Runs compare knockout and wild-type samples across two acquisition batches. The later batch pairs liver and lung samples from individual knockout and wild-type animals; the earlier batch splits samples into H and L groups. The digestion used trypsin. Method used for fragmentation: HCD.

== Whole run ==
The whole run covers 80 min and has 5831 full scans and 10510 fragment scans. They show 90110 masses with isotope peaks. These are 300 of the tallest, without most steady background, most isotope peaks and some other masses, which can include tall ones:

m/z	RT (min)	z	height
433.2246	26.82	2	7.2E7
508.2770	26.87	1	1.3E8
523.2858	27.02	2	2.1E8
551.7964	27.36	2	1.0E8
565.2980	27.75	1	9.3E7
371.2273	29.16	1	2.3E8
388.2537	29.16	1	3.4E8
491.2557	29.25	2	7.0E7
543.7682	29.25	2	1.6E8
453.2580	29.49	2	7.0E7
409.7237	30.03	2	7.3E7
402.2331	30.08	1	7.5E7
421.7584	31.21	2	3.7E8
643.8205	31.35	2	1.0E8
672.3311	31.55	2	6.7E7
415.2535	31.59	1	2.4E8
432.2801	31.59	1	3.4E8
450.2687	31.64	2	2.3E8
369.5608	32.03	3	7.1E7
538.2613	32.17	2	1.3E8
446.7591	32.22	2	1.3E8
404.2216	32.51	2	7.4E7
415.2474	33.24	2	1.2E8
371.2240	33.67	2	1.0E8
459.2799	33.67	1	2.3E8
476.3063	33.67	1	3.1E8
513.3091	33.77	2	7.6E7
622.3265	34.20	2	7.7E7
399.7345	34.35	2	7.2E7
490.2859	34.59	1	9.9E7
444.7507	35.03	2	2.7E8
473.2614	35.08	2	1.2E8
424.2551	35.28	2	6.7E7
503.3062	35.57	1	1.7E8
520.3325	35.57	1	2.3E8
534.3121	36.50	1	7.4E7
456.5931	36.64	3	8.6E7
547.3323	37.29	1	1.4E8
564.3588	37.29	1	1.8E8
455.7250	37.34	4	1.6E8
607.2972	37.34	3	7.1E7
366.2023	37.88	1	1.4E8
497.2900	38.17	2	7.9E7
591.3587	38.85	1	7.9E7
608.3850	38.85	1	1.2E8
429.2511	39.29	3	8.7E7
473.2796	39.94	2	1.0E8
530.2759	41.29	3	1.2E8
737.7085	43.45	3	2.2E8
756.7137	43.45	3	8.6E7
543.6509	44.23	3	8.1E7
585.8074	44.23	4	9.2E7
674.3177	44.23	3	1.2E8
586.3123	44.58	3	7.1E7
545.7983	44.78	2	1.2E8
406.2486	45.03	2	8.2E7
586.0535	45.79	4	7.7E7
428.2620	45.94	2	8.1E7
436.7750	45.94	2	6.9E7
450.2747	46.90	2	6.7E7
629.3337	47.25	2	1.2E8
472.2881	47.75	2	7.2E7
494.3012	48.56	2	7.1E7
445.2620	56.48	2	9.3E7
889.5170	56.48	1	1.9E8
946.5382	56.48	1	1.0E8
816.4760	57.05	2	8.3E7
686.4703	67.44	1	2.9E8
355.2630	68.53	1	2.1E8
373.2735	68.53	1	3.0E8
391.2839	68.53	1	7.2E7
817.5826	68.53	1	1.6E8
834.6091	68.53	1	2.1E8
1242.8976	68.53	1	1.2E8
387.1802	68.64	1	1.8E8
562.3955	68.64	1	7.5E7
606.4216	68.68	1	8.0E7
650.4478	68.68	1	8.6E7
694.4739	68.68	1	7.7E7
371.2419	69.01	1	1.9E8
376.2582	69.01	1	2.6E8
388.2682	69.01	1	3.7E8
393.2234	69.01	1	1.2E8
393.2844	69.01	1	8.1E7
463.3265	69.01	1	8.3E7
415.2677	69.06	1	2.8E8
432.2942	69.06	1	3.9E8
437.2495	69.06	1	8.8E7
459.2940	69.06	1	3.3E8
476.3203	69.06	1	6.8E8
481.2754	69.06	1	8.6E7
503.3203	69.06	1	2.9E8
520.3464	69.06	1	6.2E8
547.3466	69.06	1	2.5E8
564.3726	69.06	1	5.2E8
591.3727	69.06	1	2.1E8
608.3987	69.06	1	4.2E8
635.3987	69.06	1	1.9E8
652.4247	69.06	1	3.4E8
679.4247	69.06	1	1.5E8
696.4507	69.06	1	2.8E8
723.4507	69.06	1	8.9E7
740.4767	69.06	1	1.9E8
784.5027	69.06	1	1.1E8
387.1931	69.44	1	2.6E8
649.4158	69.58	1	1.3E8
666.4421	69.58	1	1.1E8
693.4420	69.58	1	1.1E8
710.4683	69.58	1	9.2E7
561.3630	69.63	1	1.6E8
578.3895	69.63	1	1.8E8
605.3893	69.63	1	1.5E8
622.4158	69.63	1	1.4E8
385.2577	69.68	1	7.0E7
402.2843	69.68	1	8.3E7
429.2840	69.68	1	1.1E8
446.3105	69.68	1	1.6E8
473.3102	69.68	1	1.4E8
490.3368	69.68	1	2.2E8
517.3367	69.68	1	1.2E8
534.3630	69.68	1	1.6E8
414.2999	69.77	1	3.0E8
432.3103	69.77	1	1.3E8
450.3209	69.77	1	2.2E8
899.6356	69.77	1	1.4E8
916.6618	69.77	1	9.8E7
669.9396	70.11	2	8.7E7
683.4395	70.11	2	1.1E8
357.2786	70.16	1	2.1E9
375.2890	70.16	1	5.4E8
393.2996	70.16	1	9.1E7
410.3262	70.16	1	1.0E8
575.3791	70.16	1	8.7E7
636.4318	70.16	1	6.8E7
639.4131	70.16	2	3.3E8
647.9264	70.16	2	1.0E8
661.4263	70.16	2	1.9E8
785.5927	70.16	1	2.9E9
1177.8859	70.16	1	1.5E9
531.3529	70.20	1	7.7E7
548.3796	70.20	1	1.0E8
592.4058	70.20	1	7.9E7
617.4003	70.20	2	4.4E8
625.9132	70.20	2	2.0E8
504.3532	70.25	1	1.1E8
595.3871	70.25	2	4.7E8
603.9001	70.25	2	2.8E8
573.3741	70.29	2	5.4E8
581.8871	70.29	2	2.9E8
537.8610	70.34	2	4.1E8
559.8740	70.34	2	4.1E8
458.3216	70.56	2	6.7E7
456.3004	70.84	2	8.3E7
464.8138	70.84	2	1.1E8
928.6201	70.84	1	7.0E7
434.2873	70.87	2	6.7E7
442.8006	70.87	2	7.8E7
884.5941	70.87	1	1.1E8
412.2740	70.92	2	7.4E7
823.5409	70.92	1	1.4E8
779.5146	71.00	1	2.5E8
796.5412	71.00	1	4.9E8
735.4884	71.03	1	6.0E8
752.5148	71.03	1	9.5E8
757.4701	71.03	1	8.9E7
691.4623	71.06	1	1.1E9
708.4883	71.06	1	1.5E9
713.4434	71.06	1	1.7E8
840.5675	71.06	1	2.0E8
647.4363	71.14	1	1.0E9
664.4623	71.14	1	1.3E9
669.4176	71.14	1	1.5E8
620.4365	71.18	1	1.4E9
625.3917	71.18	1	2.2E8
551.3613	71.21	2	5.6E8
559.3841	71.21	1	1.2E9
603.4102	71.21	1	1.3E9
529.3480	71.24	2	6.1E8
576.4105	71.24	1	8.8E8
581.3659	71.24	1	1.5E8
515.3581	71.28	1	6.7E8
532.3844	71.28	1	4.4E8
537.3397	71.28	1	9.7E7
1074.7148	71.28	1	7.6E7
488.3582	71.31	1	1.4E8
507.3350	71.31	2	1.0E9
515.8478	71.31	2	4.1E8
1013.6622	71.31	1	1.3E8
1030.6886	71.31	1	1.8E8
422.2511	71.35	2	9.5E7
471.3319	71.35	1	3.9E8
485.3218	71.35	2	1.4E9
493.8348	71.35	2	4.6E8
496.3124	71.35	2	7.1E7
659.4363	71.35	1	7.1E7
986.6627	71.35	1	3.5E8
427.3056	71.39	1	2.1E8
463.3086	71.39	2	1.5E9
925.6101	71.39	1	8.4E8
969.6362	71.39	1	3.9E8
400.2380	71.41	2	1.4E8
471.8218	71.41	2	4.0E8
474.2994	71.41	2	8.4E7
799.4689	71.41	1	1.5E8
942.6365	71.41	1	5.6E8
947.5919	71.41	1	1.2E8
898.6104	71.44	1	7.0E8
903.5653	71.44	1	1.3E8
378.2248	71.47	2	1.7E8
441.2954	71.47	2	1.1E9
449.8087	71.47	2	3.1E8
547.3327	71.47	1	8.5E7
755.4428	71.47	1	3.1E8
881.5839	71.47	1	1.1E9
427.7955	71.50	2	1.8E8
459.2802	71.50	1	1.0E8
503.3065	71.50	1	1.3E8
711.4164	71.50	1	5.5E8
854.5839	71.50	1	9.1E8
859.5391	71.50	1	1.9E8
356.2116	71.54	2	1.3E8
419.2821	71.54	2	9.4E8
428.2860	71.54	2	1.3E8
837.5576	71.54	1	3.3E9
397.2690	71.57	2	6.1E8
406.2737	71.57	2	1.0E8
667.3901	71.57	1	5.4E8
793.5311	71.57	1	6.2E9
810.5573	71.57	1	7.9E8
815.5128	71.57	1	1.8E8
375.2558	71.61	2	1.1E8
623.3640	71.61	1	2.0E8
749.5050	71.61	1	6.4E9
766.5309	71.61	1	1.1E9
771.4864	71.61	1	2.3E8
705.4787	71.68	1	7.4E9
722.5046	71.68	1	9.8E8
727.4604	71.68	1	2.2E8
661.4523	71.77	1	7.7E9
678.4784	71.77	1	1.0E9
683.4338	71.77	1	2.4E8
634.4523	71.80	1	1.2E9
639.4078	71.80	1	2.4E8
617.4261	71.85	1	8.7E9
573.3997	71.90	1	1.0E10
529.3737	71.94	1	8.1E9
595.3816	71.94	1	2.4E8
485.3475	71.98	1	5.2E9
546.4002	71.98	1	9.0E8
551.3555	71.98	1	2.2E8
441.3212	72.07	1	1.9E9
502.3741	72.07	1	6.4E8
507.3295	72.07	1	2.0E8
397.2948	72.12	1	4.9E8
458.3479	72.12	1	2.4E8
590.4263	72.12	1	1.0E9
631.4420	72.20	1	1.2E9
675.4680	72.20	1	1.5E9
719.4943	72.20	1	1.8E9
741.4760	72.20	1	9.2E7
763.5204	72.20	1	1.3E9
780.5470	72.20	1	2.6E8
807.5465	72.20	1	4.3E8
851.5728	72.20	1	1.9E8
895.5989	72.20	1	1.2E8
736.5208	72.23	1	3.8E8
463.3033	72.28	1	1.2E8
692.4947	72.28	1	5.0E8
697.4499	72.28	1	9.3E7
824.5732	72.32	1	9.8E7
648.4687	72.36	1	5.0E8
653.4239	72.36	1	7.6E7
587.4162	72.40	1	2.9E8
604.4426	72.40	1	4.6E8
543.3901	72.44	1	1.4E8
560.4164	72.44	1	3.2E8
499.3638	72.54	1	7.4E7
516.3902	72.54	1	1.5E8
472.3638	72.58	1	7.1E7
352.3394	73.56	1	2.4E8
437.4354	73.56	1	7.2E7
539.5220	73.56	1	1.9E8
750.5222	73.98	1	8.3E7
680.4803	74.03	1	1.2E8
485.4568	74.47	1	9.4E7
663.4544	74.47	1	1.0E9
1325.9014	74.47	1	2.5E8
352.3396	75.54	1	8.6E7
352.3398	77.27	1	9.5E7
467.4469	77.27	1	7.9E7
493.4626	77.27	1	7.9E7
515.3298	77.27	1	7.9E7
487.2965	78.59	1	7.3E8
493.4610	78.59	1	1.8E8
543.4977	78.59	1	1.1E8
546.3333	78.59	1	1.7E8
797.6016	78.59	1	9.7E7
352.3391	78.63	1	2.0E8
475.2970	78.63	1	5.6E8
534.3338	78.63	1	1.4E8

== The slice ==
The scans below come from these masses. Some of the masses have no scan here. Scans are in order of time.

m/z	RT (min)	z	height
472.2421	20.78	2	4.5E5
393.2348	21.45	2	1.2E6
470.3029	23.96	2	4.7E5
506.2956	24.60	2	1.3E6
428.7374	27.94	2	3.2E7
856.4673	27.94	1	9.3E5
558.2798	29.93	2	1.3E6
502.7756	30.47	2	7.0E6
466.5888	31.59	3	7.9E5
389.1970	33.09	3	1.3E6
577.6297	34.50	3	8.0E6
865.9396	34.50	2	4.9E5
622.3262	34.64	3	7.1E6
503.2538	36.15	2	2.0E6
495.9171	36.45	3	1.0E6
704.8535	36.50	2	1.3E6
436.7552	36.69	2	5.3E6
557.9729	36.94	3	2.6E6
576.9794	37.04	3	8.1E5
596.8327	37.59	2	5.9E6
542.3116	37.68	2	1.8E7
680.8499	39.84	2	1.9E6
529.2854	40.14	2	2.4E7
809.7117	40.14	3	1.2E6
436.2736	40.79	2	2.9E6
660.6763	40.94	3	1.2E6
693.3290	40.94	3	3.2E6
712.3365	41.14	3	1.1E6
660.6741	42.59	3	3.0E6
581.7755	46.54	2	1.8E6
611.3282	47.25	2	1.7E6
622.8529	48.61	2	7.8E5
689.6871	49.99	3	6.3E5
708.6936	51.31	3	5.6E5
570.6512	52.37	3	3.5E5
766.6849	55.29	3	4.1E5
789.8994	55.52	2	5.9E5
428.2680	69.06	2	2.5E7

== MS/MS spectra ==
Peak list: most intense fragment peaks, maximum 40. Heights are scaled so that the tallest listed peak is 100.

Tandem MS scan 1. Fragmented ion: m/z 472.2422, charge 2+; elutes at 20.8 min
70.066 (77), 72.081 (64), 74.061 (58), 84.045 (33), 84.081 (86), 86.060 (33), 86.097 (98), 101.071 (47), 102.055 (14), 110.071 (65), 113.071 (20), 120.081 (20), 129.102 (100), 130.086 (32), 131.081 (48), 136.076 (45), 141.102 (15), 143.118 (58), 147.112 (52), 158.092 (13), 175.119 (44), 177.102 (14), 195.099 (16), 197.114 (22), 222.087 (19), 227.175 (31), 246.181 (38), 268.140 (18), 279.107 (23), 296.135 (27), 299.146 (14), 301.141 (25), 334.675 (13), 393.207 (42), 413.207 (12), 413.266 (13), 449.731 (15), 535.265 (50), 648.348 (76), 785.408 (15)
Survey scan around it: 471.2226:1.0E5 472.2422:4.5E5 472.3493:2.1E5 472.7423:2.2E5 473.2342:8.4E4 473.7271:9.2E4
Peptide candidates: {"(+57.02)-THIC(+57.02)VTR": "70%"}
Marked peaks:
72.081 → immonium V
74.061 → immonium T
86.097 → immonium L/I
110.071 → immonium H
131.081 → a1
158.092 → y1-NH3
175.119 → y1
296.135 → b2
393.207 → y6²⁺
535.265 → y4
648.348 → y5
785.408 → y6

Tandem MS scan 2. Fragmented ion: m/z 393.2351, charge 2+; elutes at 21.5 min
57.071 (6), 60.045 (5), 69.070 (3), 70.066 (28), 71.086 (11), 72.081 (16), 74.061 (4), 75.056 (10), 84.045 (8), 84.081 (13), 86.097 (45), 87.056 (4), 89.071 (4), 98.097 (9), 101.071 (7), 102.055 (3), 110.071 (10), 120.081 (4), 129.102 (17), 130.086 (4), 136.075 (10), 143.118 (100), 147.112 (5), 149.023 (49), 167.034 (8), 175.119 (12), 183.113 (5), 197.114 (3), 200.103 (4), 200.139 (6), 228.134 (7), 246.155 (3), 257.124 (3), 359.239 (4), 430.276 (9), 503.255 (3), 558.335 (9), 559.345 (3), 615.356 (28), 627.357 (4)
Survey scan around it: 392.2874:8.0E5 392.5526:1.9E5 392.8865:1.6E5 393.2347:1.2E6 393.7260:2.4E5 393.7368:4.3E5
Peptide candidates: {"(+57.02)-IGQAIAR": "85%"}
Marked peaks:
84.045 → immonium Q-NH3
86.097 → immonium L/I
101.071 → immonium Q
143.118 → a1
175.119 → y1
200.103 → int(QA)
200.139 → a2
228.134 → b2
246.155 → y2
257.124 → int(GQA)
359.239 → y3
430.276 → y4
558.335 → y5
615.356 → y6

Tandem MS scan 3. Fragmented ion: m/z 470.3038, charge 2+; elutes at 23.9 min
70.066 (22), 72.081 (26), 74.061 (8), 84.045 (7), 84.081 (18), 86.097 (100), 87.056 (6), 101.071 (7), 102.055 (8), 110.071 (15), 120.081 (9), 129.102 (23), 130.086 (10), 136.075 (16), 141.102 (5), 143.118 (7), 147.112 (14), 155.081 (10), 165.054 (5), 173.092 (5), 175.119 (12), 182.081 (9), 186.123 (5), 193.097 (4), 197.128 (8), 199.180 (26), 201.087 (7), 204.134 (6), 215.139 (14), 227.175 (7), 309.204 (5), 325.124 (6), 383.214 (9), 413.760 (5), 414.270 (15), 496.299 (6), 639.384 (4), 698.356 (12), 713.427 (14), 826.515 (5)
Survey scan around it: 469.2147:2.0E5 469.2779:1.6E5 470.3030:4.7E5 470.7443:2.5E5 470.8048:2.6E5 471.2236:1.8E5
Peptide candidates: {"LLNK(+57.02)PGLK": "35%", "ILNK(+57.02)PGLK": "35%"}
Leucine and isoleucine cannot be told apart here.
Marked peaks for the leading candidate:
70.066 → immonium P
84.081 → immonium K-NH3
86.097 → immonium L/I
87.056 → immonium N
129.102 → y1-H2O
130.086 → y1-NH3
147.112 → y1
155.081 → int(PG)
199.180 → a2
227.175 → b2
413.760 → y7²⁺
414.270 → y4
713.427 → y6
826.515 → y7

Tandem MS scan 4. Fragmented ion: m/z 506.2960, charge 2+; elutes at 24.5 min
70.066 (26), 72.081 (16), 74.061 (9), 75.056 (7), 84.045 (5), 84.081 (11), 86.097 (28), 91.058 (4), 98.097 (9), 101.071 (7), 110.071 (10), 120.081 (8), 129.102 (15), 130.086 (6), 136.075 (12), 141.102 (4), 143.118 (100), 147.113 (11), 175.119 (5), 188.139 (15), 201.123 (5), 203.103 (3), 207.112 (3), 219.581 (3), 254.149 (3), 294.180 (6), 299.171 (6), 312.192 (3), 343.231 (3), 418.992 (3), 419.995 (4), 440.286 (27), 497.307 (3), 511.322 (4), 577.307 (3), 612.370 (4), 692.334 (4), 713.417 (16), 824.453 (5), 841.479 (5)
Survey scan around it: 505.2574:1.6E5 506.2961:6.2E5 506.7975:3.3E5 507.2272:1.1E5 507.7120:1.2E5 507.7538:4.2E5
Peptide candidates: {"(+57.02)-IQTTAPPVK": "90%"}
Marked peaks:
70.066 → immonium P
72.081 → immonium V
74.061 → immonium T
84.045 → immonium Q-NH3
84.081 → immonium K-NH3
86.097 → immonium L/I
101.071 → immonium Q
129.102 → y1-H2O
130.086 → y1-NH3
143.118 → a1
147.113 → y1
203.103 → int(TT)
294.180 → int(PPV)
299.171 → b2
343.231 → y3
440.286 → y4
511.322 → y5
612.370 → y6
713.417 → y7
824.453 → y8-NH3
841.479 → y8

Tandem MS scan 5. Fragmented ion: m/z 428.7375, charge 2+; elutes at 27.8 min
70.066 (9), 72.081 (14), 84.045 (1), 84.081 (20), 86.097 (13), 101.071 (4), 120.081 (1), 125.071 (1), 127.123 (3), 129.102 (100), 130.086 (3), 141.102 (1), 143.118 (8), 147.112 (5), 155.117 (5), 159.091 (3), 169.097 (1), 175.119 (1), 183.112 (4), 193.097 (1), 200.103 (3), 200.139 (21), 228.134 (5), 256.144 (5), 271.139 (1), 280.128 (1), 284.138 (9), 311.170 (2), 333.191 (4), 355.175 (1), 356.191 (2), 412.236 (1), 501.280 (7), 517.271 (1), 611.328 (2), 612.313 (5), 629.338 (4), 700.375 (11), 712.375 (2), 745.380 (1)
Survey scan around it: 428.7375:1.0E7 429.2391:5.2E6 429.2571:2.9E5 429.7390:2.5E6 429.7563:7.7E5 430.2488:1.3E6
Peptide candidates: {"(+57.02)-VAQAPWK": "85%"}
Marked peaks:
70.066 → immonium P
72.081 → immonium V
84.045 → immonium Q-NH3
84.081 → immonium K-NH3
101.071 → immonium Q
129.102 → a1
130.086 → y1-NH3
141.102 → int(AP-CO)
147.112 → y1
159.091 → immonium W
169.097 → int(AP)
200.103 → int(AQ)
200.139 → a2
228.134 → b2
256.144 → int(PW-CO)
271.139 → int(AQA)
284.138 → int(PW)
333.191 → y2
355.175 → int(APW)
356.191 → b3
501.280 → y4
612.313 → y5-NH3
629.338 → y5
700.375 → y6

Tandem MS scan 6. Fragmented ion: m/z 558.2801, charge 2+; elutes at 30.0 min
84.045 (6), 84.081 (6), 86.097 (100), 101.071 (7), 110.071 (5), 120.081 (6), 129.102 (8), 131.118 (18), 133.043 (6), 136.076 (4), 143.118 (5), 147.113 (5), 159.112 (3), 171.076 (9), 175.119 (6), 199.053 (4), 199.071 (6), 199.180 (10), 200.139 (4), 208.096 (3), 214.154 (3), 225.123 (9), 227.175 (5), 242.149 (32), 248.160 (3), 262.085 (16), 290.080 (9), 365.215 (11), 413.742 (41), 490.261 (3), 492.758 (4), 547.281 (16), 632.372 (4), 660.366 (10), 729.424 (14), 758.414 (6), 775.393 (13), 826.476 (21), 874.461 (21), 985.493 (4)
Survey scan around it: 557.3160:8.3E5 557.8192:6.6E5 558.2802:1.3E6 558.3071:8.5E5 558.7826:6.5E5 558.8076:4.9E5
Peptide candidates: {"C(+57.02)EPPTGVSLR": "70%"}
Marked peaks:
84.045 → immonium E-H2O
86.097 → immonium L/I
133.043 → a1
175.119 → y1
262.085 → a2
290.080 → b2
365.215 → y7²⁺
413.742 → y8²⁺
632.372 → y6
729.424 → y7
826.476 → y8

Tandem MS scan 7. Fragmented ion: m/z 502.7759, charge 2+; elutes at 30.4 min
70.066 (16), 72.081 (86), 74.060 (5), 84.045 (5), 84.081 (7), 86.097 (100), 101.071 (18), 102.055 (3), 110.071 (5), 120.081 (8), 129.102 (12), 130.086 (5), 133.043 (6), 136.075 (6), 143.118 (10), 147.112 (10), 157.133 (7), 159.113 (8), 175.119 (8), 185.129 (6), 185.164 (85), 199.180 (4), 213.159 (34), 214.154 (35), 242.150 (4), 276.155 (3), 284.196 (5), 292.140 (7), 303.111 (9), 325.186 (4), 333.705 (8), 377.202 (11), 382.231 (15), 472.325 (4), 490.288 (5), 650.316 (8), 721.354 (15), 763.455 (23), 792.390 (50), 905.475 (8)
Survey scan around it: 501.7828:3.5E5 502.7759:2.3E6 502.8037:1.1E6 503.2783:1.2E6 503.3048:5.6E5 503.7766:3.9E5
Peptide candidates: {"VLAAC(+57.02)LTEK": "99%"}
Marked peaks:
72.081 → immonium V
74.060 → immonium T
84.045 → immonium E-H2O
84.081 → immonium K-NH3
86.097 → immonium L/I
102.055 → immonium E
129.102 → y1-H2O
130.086 → y1-NH3
133.043 → immonium C(cam)
147.112 → y1
157.133 → int(LA-CO)
185.129 → int(LA)
185.164 → a2
213.159 → b2
276.155 → y2
284.196 → b3
303.111 → int(AAC(+57.02))
377.202 → y3
490.288 → y4
650.316 → y5
721.354 → y6
792.390 → y7
905.475 → y8

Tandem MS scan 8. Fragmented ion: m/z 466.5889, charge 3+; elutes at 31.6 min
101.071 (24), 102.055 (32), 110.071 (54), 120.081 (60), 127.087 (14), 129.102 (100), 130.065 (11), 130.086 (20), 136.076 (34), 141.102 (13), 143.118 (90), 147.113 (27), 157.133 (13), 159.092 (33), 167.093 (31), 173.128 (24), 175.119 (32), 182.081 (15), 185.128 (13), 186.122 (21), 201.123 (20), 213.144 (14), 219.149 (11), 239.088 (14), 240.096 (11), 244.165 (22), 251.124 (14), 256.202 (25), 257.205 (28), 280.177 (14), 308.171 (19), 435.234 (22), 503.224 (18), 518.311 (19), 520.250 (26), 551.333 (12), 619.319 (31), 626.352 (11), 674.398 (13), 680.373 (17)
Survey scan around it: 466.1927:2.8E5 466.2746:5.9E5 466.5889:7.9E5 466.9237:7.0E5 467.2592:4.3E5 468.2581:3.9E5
Peptide candidates: {"(+57.02)-HPDLVVEVAHPK": "60%", "H(+57.02)PDLVVEVAHPK": "10%"}
The peaks do not settle the modification site.
Marked peaks for the leading candidate:
102.055 → immonium E
110.071 → immonium H
129.102 → y1-H2O
130.086 → y1-NH3
147.113 → y1
167.093 → a1
244.165 → y2
308.171 → int(VAH)
435.234 → y4-NH3
520.250 → b4
551.333 → y5
619.319 → b5
680.373 → y6

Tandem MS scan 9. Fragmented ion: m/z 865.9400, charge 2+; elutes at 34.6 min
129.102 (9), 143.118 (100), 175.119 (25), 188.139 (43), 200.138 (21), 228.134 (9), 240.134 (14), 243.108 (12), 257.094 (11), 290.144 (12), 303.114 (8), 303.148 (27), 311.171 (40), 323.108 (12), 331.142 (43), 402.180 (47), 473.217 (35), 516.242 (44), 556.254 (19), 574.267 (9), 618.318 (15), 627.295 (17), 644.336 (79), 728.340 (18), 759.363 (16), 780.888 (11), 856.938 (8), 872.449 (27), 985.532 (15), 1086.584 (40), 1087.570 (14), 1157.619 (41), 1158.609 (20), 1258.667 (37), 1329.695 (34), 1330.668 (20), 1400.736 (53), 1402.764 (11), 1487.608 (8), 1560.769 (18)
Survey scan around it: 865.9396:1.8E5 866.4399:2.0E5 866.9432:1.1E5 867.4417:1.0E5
Peptide candidates: {"(+57.02)-LC(+57.02)AATATILDKPEDR": "85%"}
Marked peaks:
143.118 → a1
175.119 → y1
290.144 → y2
303.114 → int(C(+57.02)AA)
303.148 → a2
331.142 → b2
402.180 → b3
473.217 → b4
516.242 → y4
556.254 → b5-H2O
574.267 → b5
627.295 → b6-H2O
644.336 → y5
728.340 → b7-H2O
759.363 → y6
780.888 → y14²⁺
856.938 → p-H2O²⁺
872.449 → y7
985.532 → y8
1086.584 → y9
1157.619 → y10
1258.667 → y11
1329.695 → y12
1400.736 → y13
1560.769 → y14

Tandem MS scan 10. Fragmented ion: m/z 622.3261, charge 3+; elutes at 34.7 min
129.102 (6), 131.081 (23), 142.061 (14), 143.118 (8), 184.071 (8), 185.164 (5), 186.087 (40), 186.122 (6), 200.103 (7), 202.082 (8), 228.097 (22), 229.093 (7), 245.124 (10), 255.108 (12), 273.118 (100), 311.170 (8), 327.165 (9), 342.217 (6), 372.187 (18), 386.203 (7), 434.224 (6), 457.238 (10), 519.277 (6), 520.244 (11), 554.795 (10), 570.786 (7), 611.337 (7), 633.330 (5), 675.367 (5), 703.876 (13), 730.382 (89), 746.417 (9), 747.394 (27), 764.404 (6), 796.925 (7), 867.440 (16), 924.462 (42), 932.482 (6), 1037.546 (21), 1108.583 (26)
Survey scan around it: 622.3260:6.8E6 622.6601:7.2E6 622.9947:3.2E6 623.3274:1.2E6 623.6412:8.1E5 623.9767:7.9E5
Peptide candidates: {"(+57.02)-TNVSGGAIALGHPLGGSGSR": "75%"}
Marked peaks:
131.081 → a1
184.071 → int(SGG-H2O)
186.087 → int(GGA)
202.082 → int(SGG)
245.124 → a2
255.108 → b2-H2O
273.118 → b2
372.187 → b3
434.224 → y9²⁺
519.277 → y11²⁺
520.244 → y6
554.795 → y12²⁺
611.337 → y13²⁺
633.330 → y7
675.367 → y15²⁺
703.876 → y16²⁺
730.382 → y8
747.394 → y17²⁺
796.925 → y18²⁺
867.440 → y9
924.462 → y10
1037.546 → y11
1108.583 → y12

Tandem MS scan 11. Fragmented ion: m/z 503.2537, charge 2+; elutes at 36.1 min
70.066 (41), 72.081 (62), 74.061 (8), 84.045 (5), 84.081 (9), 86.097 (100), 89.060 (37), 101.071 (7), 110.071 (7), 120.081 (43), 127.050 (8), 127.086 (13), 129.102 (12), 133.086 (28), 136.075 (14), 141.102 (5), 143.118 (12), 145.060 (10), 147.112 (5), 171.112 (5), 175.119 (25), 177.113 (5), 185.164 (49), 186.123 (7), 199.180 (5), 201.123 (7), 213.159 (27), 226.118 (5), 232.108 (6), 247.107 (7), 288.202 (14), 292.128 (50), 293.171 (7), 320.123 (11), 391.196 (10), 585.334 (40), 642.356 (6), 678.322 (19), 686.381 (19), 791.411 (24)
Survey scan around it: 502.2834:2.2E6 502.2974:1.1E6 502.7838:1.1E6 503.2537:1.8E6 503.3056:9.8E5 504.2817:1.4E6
Peptide candidates: {"(+57.02)-DFTPAELR": "35%"}
Marked peaks:
70.066 → immonium P
74.061 → immonium T
84.045 → immonium E-H2O
86.097 → immonium L/I
120.081 → immonium F
145.060 → a1
175.119 → y1
288.202 → y2
292.128 → a2
293.171 → y5²⁺
320.123 → b2
585.334 → y5
686.381 → y6

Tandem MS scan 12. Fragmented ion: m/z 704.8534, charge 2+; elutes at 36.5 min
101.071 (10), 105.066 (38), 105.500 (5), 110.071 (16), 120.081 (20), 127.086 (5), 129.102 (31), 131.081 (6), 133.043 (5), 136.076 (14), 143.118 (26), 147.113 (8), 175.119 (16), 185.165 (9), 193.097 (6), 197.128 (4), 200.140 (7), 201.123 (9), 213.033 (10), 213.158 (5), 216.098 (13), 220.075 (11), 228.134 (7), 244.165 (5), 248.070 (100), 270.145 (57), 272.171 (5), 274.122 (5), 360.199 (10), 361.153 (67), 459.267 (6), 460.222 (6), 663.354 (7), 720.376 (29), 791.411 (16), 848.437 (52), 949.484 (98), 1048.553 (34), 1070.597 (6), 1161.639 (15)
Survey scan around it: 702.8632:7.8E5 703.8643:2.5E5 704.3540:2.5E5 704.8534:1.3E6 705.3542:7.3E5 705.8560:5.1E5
Peptide candidates: {"SC(+57.02)LVTGAGGFVGQR": "99%"}
Marked peaks:
101.071 → immonium Q
120.081 → immonium F
133.043 → immonium C(cam)
175.119 → y1
185.165 → int(LV-CO)
201.123 → int(VT)
213.158 → int(LV)
220.075 → a2
248.070 → b2
274.122 → int(C(+57.02)L)
360.199 → y3
361.153 → b3
459.267 → y4
460.222 → b4
663.354 → y6
720.376 → y7
791.411 → y8
848.437 → y9
949.484 → y10
1048.553 → y11
1161.639 → y12

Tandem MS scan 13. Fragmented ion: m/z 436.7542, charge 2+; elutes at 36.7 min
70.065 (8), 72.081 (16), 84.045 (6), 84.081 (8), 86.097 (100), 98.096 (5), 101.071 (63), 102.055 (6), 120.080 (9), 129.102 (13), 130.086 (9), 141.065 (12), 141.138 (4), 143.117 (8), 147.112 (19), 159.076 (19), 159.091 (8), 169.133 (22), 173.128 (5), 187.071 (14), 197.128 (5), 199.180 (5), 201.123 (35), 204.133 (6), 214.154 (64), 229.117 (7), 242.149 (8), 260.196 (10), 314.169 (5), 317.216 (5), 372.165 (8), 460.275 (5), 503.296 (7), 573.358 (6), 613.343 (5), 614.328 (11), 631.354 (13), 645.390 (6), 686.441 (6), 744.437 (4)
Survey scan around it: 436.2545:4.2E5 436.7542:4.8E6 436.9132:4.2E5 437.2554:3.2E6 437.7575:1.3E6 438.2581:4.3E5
Peptide candidates: {"(+57.02)-AIQGWLK": "85%"}
Marked peaks:
84.045 → immonium Q-NH3
84.081 → immonium K-NH3
86.097 → immonium L/I
101.071 → a1
129.102 → y1-H2O
130.086 → y1-NH3
147.112 → y1
159.091 → immonium W
214.154 → a2
242.149 → b2
260.196 → y2
372.165 → int(QGW)
503.296 → y4
614.328 → y5-NH3
631.354 → y5
744.437 → y6

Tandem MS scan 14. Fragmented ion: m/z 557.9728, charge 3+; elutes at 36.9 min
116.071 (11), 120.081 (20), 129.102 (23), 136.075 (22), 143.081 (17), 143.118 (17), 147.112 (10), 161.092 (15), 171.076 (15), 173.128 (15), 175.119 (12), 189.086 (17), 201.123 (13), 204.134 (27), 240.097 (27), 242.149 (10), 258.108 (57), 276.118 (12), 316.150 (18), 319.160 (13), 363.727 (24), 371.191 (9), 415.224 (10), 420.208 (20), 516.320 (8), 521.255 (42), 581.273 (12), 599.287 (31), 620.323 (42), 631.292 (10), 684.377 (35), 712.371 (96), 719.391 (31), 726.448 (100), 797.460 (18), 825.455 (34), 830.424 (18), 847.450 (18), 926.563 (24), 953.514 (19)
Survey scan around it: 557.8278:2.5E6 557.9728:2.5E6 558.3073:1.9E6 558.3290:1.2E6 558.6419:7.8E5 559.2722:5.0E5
Peptide candidates: {"RPNSGSLIQVVTTDGK": "99%"}
Marked peaks:
129.102 → y1-H2O
147.112 → y1
173.128 → int(SL-CO)
201.123 → int(SL)
204.134 → y2
242.149 → int(IQ)
319.160 → y3
415.224 → y8-H2O²⁺
420.208 → y4
521.255 → y5
581.273 → b6-H2O
599.287 → b6
620.323 → y6
684.377 → a7
712.371 → b7
719.391 → y7
797.460 → a8
825.455 → b8
830.424 → y8-NH3
847.450 → y8
953.514 → b9

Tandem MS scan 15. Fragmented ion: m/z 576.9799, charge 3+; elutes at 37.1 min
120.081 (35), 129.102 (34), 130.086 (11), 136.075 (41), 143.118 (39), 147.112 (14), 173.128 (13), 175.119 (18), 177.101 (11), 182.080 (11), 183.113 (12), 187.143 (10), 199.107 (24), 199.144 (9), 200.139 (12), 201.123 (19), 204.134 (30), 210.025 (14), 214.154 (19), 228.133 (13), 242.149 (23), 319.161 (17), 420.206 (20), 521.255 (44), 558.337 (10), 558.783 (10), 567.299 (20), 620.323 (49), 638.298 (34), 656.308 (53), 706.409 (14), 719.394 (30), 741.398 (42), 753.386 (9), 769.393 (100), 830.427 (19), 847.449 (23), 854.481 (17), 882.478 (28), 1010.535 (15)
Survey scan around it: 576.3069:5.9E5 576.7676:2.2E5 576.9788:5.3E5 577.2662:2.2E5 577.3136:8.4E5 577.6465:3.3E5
Compared with scan 14, the neutral mass is about 57.02 Da heavier. Shared peaks include that scan's y1, y2, y3, y4, y5, y6, y7 and y8. Moved by the same mass: that scan's b6 to 656.308, b7 to 769.393, b8 to 882.478, b9 to 1010.535.
Peptide candidates: {"(+57.02)-RPNSGSLIQVVTTDGK": "55%"}
Marked peaks:
129.102 → y1-H2O
130.086 → y1-NH3
147.112 → y1
173.128 → int(SL-CO)
183.113 → int(SL-H2O)
199.144 → int(VV)
200.139 → int(QV-CO)
201.123 → int(SL)
204.134 → y2
214.154 → int(IQ-CO)
228.133 → int(QV)
242.149 → int(IQ)
319.161 → y3
420.206 → y4
521.255 → y5
620.323 → y6
638.298 → b6-H2O
656.308 → b6
719.394 → y7
741.398 → a7
769.393 → b7
830.427 → y8-NH3
847.449 → y8
854.481 → a8
882.478 → b8
1010.535 → b9

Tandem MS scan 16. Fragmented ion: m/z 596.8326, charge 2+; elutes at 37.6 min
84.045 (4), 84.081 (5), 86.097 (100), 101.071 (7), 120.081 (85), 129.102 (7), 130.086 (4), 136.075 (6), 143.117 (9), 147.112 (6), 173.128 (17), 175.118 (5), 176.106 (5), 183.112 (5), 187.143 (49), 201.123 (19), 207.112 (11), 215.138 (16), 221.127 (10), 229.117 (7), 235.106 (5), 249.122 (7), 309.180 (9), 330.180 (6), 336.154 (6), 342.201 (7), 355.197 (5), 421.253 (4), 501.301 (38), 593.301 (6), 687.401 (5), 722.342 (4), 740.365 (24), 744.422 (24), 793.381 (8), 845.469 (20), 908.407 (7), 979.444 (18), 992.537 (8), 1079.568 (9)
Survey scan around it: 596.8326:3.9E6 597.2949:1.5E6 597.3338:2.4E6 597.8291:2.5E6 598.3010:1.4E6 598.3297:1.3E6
Peptide candidates: {"ISFTGSVPTGVK": "99%"}
Marked peaks:
84.081 → immonium K-NH3
86.097 → immonium L/I
120.081 → immonium F
129.102 → y1-H2O
130.086 → y1-NH3
147.112 → y1
173.128 → a2
183.112 → b2-H2O
201.123 → b2
207.112 → int(SF-CO)
221.127 → int(FT-CO)
235.106 → int(SF)
249.122 → int(FT)
330.180 → b3-H2O
336.154 → int(SFT)
355.197 → int(VPTG)
501.301 → y5
687.401 → y7
744.422 → y8
845.469 → y9
992.537 → y10
1079.568 → y11
Probably co-isolated: TLADAEGDVFR (2+), giving y1 175.118, b2 215.138, y3 421.253, y5 593.301, y6 722.342, y7 793.381, y8 908.407, y9 979.444

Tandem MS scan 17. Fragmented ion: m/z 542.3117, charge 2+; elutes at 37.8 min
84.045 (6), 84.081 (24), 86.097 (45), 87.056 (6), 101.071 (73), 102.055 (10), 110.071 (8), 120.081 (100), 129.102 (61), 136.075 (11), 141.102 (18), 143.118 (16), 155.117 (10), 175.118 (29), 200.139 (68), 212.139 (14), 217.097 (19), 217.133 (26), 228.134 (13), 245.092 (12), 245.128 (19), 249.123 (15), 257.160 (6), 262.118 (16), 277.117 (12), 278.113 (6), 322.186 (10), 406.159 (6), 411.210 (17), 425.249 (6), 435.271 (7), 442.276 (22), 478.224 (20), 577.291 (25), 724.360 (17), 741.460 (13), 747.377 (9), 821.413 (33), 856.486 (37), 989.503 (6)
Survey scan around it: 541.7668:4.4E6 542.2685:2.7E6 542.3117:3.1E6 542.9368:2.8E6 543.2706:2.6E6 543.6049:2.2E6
Peptide candidates: {"(+57.02)-AVDSLVPIGR": "35%"}
Marked peaks:
86.097 → immonium L/I
101.071 → a1
175.118 → y1
200.139 → a2
228.134 → b2
425.249 → y4-NH3
442.276 → y4
741.460 → y7
856.486 → y8

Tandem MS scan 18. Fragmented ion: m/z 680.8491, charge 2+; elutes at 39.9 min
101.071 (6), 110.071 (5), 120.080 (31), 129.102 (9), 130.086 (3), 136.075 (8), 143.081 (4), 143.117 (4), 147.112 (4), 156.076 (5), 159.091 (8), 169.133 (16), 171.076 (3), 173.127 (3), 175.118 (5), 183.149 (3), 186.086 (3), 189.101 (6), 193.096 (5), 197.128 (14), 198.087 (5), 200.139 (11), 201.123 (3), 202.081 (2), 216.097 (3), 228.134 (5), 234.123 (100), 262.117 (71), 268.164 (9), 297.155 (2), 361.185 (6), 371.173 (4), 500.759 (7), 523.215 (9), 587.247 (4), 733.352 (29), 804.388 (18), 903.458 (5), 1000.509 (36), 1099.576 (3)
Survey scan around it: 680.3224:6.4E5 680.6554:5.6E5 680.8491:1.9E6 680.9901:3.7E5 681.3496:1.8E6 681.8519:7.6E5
Peptide candidates: {"(+57.02)-GFVPVAPIC(+57.02)TDK": "65%"}
Marked peaks:
120.080 → immonium F
129.102 → y1-H2O
130.086 → y1-NH3
147.112 → y1
169.133 → int(VP-CO)
197.128 → int(VP)
234.123 → a2
262.117 → b2
268.164 → int(PVA)
361.185 → b3
371.173 → int(PIC(+57.02))
500.759 → y9²⁺
523.215 → y4
587.247 → int(PIC(+57.02)TD)
733.352 → y6
804.388 → y7
903.458 → y8
1000.509 → y9

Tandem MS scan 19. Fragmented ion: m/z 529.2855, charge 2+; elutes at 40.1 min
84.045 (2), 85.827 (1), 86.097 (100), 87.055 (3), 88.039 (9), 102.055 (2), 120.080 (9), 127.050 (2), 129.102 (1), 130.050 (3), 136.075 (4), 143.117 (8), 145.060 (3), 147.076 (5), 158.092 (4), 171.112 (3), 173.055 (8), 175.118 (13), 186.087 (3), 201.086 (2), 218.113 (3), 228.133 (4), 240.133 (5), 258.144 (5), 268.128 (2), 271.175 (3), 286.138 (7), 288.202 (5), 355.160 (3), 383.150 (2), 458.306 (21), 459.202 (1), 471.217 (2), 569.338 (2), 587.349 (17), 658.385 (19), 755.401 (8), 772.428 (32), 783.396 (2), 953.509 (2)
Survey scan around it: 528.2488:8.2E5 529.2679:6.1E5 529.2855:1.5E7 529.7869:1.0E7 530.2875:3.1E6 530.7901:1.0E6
Peptide candidates: {"DGLNAEGLLR": "99%"}
Marked peaks:
84.045 → immonium E-H2O
86.097 → immonium L/I
87.055 → immonium N
88.039 → a1
102.055 → immonium E
143.117 → int(GL-CO)
145.060 → a2
158.092 → y1-NH3
171.112 → int(GL)
173.055 → b2
175.118 → y1
186.087 → int(NA)
201.086 → int(AE)
228.133 → int(LN)
258.144 → a3
268.128 → b3-H2O
271.175 → y2-NH3
286.138 → b3
288.202 → y2
458.306 → y4
471.217 → b5
569.338 → y5-H2O
587.349 → y5
658.385 → y6
755.401 → y7-NH3
772.428 → y7

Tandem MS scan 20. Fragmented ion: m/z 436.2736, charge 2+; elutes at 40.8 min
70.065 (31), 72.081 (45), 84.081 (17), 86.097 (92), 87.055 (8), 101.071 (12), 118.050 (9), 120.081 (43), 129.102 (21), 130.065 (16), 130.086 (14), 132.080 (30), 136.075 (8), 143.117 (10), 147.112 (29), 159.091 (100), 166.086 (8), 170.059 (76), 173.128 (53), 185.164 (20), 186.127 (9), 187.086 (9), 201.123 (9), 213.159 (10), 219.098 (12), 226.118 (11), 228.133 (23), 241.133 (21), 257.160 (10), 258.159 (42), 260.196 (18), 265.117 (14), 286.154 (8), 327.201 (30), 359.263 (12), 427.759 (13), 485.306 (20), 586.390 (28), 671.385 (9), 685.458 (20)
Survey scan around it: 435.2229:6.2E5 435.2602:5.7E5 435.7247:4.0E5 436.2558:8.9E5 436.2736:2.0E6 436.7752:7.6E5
Peptide candidates: {"WVVQVLK": "99%"}
Marked peaks:
72.081 → immonium V
84.081 → immonium K-NH3
86.097 → immonium L/I
101.071 → immonium Q
129.102 → y1-H2O
130.086 → y1-NH3
147.112 → y1
159.091 → immonium W
185.164 → int(VL-CO)
213.159 → int(VL)
228.133 → int(VQ)
258.159 → a2
260.196 → y2
286.154 → b2
327.201 → int(VVQ)
359.263 → y3
427.759 → p-NH3²⁺
586.390 → y5
685.458 → y6

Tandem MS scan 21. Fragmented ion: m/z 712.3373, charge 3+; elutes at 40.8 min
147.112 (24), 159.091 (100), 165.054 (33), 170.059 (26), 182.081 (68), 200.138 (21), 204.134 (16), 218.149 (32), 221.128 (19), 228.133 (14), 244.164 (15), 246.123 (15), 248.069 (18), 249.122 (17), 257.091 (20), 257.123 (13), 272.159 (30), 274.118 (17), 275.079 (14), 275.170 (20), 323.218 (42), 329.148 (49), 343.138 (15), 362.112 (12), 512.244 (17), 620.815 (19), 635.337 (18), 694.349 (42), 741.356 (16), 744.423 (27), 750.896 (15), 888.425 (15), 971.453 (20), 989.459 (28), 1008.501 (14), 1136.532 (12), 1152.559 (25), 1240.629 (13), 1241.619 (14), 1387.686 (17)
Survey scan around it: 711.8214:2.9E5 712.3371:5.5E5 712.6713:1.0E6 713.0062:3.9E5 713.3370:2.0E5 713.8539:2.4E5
Peptide candidates: {"WSSC(+57.02)NIFSTQDH(+57.02)AAAAIAK": "30%"}
Marked peaks:
147.112 → y1
159.091 → immonium W
200.138 → y2-H2O
218.149 → y2
246.123 → a2
274.118 → b2
343.138 → b3-H2O
362.112 → int(SC(+57.02)N)
620.815 → y12²⁺
694.349 → y13²⁺
750.896 → y14²⁺
1240.629 → y12
1387.686 → y13

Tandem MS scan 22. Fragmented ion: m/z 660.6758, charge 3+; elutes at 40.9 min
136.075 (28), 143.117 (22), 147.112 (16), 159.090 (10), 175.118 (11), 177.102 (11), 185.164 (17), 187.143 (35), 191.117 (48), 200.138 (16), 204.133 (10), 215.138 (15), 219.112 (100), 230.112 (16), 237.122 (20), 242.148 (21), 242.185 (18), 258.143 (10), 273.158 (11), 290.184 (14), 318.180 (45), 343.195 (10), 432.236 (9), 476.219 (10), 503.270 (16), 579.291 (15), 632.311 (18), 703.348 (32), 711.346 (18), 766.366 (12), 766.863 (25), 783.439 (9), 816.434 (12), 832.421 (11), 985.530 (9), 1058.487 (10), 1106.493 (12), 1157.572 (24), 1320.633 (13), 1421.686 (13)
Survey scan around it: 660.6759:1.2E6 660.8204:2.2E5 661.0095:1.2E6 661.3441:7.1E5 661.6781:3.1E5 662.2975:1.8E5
Peptide candidates: {"FAVLQTYGDTTH(+57.02)TLVEK": "65%"}
Marked peaks:
136.075 → immonium Y
147.112 → y1
187.143 → int(TL-CO)
191.117 → a2
215.138 → int(TL)
219.112 → b2
230.112 → int(QT)
242.148 → int(LQ)
258.143 → y2-H2O
290.184 → a3
318.180 → b3
343.195 → int(LQT)
579.291 → y10²⁺
711.346 → y12²⁺
766.366 → y13-H2O²⁺
766.863 → y13-NH3²⁺
783.439 → y6
985.530 → y8
1157.572 → y10
1320.633 → y11
1421.686 → y12

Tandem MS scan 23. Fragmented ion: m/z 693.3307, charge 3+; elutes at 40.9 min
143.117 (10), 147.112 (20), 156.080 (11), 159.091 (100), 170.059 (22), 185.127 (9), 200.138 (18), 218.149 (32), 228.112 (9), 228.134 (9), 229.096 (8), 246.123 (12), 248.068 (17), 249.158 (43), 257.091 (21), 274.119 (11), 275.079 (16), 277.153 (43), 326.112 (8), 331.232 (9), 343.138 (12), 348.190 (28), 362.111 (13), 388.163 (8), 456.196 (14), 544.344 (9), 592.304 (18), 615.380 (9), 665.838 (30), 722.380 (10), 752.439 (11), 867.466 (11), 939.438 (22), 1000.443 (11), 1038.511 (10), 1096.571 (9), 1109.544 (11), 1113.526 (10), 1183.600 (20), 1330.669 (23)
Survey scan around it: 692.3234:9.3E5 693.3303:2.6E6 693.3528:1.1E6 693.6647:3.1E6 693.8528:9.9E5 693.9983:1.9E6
Peptide candidates: {"WSSC(+57.02)NIFSTQDHAAAAIAK": "99%"}
Marked peaks:
147.112 → y1
159.091 → immonium W
185.127 → int(AI)
200.138 → y2-H2O
218.149 → y2
228.134 → int(NI)
246.123 → a2
248.068 → int(SC(+57.02))
274.119 → b2
275.079 → int(C(+57.02)N)
331.232 → y3
343.138 → b3-H2O
348.190 → int(IFS)
362.111 → int(SC(+57.02)N)
388.163 → int(C(+57.02)NI)
544.344 → y6
592.304 → y12²⁺
615.380 → y7
665.838 → y13²⁺
722.380 → y14²⁺
752.439 → y8
867.466 → y9
1096.571 → y11
1183.600 → y12
1330.669 → y13

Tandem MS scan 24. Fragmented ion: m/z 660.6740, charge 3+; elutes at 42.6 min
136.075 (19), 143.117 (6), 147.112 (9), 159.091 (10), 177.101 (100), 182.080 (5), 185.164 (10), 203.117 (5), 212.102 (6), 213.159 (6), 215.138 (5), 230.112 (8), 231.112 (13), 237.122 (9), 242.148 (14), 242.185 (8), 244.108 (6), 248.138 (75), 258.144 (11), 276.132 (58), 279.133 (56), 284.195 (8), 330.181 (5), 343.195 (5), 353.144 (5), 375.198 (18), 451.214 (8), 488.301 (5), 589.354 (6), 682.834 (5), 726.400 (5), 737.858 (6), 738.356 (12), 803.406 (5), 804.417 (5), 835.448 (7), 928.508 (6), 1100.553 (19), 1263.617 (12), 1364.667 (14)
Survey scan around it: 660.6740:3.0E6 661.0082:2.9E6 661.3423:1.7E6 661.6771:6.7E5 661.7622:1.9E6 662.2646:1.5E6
Peptide candidates: {"(+57.02)-FAVLQTYGDTTHTLVEK": "65%"}
Marked peaks:
136.075 → immonium Y
147.112 → y1
177.101 → a1
185.164 → int(VL-CO)
212.102 → int(QT-H2O)
213.159 → int(VL)
215.138 → int(TL)
230.112 → int(QT)
242.148 → int(LQ)
248.138 → a2
258.144 → y2-H2O
276.132 → b2
284.195 → int(AVL)
343.195 → int(LQT)
375.198 → b3
488.301 → y4
589.354 → y5
682.834 → y12²⁺
726.400 → y6
737.858 → b13-H2O²⁺
738.356 → b13-NH3²⁺
803.406 → b14²⁺
928.508 → y8
1100.553 → y10
1263.617 → y11
1364.667 → y12

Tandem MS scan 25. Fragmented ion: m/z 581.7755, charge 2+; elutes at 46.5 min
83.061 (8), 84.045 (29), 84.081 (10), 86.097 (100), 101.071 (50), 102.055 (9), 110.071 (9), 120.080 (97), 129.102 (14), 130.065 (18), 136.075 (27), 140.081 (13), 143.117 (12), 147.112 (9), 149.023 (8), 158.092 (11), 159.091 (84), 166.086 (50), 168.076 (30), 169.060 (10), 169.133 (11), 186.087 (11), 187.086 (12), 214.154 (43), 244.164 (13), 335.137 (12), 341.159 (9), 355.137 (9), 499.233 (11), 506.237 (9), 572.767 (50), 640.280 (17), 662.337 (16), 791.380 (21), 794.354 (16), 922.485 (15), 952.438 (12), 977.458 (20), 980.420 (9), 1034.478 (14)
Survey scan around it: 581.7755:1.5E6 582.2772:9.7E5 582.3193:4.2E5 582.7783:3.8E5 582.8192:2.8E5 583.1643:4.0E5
Peptide candidates: {"QGWERPGWF": "99%"}
Marked peaks:
84.045 → immonium E-H2O
101.071 → a1
102.055 → immonium E
120.080 → immonium F
158.092 → a2
159.091 → immonium W
166.086 → y1
168.076 → b2-H2O
169.060 → b2-NH3
186.087 → b2
341.159 → int(PGW)
355.137 → b3-NH3
499.233 → b8²⁺
506.237 → y4
572.767 → p-H2O²⁺
640.280 → b5-NH3
662.337 → y5
791.380 → y6
794.354 → b7-NH3
977.458 → y7
1034.478 → y8

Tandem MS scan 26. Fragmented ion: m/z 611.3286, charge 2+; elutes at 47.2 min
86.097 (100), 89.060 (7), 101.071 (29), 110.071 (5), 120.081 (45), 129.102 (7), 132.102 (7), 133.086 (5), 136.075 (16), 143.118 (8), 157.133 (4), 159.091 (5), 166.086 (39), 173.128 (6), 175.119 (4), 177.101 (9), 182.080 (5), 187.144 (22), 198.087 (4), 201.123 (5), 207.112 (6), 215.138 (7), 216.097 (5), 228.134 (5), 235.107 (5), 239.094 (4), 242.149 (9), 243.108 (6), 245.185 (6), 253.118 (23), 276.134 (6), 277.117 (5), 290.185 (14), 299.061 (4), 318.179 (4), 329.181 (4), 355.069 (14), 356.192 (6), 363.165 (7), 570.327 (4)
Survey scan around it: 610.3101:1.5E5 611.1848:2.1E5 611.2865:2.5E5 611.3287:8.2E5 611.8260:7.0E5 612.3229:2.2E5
Peptide candidates: {"TIQNLASIQSF": "60%"}
Marked peaks:
86.097 → immonium L/I
101.071 → immonium Q
120.081 → immonium F
166.086 → y1
173.128 → int(SI-CO)
187.144 → a2
198.087 → int(QS-H2O)
201.123 → int(SI)
215.138 → b2
216.097 → int(QS)
228.134 → int(NL)
235.107 → y2-H2O
242.149 → int(IQ)
243.108 → int(QN)
253.118 → y2
329.181 → int(SIQ)
356.192 → int(IQN)
363.165 → y3-H2O
570.327 → b5

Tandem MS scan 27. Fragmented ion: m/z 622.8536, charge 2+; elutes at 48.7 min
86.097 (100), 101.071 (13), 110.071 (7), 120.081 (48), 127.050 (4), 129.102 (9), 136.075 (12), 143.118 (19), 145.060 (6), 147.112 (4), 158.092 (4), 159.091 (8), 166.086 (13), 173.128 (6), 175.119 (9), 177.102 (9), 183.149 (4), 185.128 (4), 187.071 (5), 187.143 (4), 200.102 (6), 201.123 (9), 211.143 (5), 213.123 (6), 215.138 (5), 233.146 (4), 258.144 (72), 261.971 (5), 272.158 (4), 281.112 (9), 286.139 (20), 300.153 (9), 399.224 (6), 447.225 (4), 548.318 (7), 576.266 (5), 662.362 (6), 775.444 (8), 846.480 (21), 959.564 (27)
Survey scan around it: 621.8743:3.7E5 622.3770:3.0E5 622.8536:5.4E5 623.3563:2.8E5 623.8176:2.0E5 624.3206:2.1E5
Peptide candidates: {"(+57.02)-DIIALNPLYR": "65%", "D(+57.02)IIALNPLYR": "5%"}
The peaks do not settle the modification site.
Marked peaks for the leading candidate:
86.097 → immonium L/I
136.075 → immonium Y
145.060 → a1
158.092 → y1-NH3
175.119 → y1
183.149 → int(PL-CO)
185.128 → int(IA)
211.143 → int(PL)
258.144 → a2
286.139 → b2
399.224 → b3
548.318 → y4
662.362 → y5
775.444 → y6
846.480 → y7
959.564 → y8

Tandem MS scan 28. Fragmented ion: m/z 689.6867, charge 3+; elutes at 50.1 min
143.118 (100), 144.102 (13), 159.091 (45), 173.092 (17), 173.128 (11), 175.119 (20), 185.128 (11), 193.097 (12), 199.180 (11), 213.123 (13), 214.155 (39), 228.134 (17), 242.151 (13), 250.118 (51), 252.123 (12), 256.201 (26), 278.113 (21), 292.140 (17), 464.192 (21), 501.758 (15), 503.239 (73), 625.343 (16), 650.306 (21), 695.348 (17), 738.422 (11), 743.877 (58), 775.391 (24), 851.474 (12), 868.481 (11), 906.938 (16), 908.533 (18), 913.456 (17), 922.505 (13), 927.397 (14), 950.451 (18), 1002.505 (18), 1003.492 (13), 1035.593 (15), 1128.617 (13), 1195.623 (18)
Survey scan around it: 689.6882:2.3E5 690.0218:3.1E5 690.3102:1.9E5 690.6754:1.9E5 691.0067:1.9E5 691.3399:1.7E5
Peptide candidates: {"NYWVATGFGYGIIHAGGVGK": "90%"}
Marked peaks:
159.091 → immonium W
250.118 → a2
278.113 → b2
464.192 → b3
625.343 → y7
738.422 → y8
908.533 → y10
1128.617 → y12

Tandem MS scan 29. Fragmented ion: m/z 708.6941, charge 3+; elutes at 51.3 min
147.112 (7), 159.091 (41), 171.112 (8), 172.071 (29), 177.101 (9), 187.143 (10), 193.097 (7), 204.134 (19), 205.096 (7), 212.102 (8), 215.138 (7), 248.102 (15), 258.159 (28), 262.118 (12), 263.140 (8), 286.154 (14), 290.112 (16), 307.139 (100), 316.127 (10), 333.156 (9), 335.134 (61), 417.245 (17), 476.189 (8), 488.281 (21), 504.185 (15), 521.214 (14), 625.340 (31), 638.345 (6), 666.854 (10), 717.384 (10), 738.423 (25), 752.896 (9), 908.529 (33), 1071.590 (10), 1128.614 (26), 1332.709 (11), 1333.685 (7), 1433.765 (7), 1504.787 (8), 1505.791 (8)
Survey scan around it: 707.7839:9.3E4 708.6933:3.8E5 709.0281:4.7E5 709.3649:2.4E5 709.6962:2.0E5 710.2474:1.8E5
Relative to scan 28, the neutral mass is about 57.02 Da heavier. The peaks in common include scan 28's y7, y8, y10 and y12. Moved by the same mass: that scan's b2 to 335.134, b3 to 521.214.
Peptide candidates: {"(+57.02)-NYWVATGFGYGIIHAGGVGK": "90%"}
Marked peaks:
147.112 → y1
159.091 → immonium W
171.112 → int(VA)
172.071 → b1
177.101 → int(GF-CO)
204.134 → y2
205.096 → int(GF)
258.159 → int(WV-CO)
262.118 → int(GFG)
286.154 → int(WV)
307.139 → a2
335.134 → b2
417.245 → y5
488.281 → y6
504.185 → b3-NH3
521.214 → b3
625.340 → y7
638.345 → y13²⁺
666.854 → y14²⁺
717.384 → y15²⁺
738.423 → y8
752.896 → y16²⁺
908.529 → y10
1071.590 → y11
1128.614 → y12
1332.709 → y14
1504.787 → y16
1505.791 → y16 M+1

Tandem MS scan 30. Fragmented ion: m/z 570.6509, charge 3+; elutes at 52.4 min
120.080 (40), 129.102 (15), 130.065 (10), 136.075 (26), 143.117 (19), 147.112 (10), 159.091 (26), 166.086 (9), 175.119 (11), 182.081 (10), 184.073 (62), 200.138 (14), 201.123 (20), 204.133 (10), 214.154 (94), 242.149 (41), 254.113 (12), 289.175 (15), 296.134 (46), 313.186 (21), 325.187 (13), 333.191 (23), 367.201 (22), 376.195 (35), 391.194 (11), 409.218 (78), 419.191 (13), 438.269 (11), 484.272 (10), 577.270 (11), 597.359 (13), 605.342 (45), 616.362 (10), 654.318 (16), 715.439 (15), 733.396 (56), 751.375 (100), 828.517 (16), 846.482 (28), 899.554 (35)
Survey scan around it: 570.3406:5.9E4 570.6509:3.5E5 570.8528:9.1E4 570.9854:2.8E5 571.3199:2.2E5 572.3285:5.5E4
Peptide candidates: {"(+57.02)-THLPVQLLPSSFWK": "45%", "TH(+57.02)LPVQLLPSSFWK": "25%"}
The peaks do not settle the modification site.
Marked peaks for the leading candidate:
120.080 → immonium F
129.102 → y1-H2O
147.112 → y1
159.091 → immonium W
214.154 → int(QL-CO)
242.149 → int(QL)
296.134 → b2
325.187 → int(PVQ)
333.191 → y2
367.201 → b6²⁺
376.195 → y6²⁺
409.218 → b3
419.191 → int(PSSF)
438.269 → int(LPVQ)
605.342 → b5
654.318 → y5
733.396 → b6
751.375 → y6
846.482 → b7

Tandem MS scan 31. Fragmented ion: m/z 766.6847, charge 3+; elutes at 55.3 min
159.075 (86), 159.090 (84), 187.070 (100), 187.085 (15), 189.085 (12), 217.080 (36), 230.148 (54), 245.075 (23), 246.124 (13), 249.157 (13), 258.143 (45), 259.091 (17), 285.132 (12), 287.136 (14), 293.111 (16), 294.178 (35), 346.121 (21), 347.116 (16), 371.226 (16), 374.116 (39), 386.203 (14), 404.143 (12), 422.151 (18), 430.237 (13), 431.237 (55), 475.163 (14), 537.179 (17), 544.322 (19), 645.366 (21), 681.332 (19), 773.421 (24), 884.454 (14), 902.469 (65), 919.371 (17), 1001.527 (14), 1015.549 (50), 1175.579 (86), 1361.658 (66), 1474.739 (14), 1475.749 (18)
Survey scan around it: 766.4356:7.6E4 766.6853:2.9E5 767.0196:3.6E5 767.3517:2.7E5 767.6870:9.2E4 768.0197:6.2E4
Peptide candidates: {"GETDEEYLWC(+57.02)IEQTLHFK": "99%"}
Marked peaks:
159.075 → a2
159.090 → immonium W
187.070 → b2
189.085 → int(TD-CO)
217.080 → int(TD)
245.075 → int(DE)
259.091 → int(EE)
285.132 → int(HF)
293.111 → int(EY)
294.178 → y2
346.121 → int(ETD)
347.116 → int(WC(+57.02))
374.116 → int(DEE)
404.143 → int(EEY-H2O)
422.151 → int(EEY)
431.237 → y3
475.163 → int(ETDE)
537.179 → int(DEEY)
544.322 → y4
645.366 → y5
681.332 → y10²⁺
773.421 → y6
884.454 → y7-H2O
902.469 → y7
1015.549 → y8
1175.579 → y9
1361.658 → y10
1474.739 → y11
1475.749 → y11 M+1

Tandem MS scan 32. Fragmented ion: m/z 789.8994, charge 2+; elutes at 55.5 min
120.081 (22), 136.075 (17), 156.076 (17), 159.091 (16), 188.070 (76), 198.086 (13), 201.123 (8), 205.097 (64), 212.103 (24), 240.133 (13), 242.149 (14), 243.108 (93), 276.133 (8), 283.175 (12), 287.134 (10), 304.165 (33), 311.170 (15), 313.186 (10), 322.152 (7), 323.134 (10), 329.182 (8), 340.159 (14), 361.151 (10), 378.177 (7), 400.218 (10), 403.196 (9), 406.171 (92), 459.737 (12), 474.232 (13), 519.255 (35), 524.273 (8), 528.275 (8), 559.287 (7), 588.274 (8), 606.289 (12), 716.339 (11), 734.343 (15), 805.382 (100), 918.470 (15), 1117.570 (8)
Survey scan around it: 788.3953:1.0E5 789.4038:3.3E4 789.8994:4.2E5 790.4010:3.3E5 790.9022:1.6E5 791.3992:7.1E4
Peptide candidates: {"(+57.02)-ANYLSQALQAGTVW": "75%"}
Marked peaks:
136.075 → immonium Y
159.091 → immonium W
201.123 → int(LS)
205.097 → y1
242.149 → int(LQ)
243.108 → b2
287.134 → int(SQA)
304.165 → y2
311.170 → int(LSQ-H2O)
313.186 → int(QAL)
329.182 → int(LSQ)
378.177 → a3
400.218 → int(LSQA)
406.171 → b3
519.255 → b4
588.274 → b5-H2O
606.289 → b5
716.339 → b6-H2O
734.343 → b6
805.382 → b7
918.470 → b8
1117.570 → b10

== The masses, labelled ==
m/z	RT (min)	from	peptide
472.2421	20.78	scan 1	(+57.02)-THIC(+57.02)VTR (uncertain)
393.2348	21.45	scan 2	(+57.02)-IGQAIAR
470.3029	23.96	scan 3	LLNK(+57.02)PGLK (only a guess)
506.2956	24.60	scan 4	(+57.02)-IQTTAPPVK
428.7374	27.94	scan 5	(+57.02)-VAQAPWK
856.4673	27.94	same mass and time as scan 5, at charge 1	(+57.02)-VAQAPWK
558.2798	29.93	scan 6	C(+57.02)EPPTGVSLR (uncertain)
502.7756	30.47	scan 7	VLAAC(+57.02)LTEK
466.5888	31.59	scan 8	(+57.02)-HPDLVVEVAHPK (uncertain)
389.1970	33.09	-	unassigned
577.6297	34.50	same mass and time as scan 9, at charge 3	(+57.02)-LC(+57.02)AATATILDKPEDR
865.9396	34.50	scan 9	(+57.02)-LC(+57.02)AATATILDKPEDR
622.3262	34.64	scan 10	(+57.02)-TNVSGGAIALGHPLGGSGSR (uncertain)
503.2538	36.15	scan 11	(+57.02)-DFTPAELR (only a guess)
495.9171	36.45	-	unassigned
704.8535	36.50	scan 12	SC(+57.02)LVTGAGGFVGQR
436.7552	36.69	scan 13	(+57.02)-AIQGWLK
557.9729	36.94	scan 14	RPNSGSLIQVVTTDGK
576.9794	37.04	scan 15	(+57.02)-RPNSGSLIQVVTTDGK (uncertain)
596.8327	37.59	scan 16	ISFTGSVPTGVK
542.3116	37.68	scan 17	(+57.02)-AVDSLVPIGR (only a guess)
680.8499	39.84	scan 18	(+57.02)-GFVPVAPIC(+57.02)TDK (uncertain)
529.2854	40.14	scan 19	DGLNAEGLLR
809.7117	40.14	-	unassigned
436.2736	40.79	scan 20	WVVQVLK
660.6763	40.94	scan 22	FAVLQTYGDTTH(+57.02)TLVEK (uncertain)
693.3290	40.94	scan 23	WSSC(+57.02)NIFSTQDHAAAAIAK
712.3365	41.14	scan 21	WSSC(+57.02)NIFSTQDH(+57.02)AAAAIAK (only a guess)
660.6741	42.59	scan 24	(+57.02)-FAVLQTYGDTTHTLVEK (uncertain)
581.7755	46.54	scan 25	QGWERPGWF
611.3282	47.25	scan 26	TIQNLASIQSF (uncertain)
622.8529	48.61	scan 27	(+57.02)-DIIALNPLYR (uncertain)
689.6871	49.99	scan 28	NYWVATGFGYGIIHAGGVGK
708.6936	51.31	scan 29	(+57.02)-NYWVATGFGYGIIHAGGVGK
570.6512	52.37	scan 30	(+57.02)-THLPVQLLPSSFWK (only a guess)
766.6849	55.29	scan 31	GETDEEYLWC(+57.02)IEQTLHFK
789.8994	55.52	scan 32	(+57.02)-ANYLSQALQAGTVW (uncertain)
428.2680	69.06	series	probably a PEG-type polymer or detergent, in a series 44.026 Da apart in neutral mass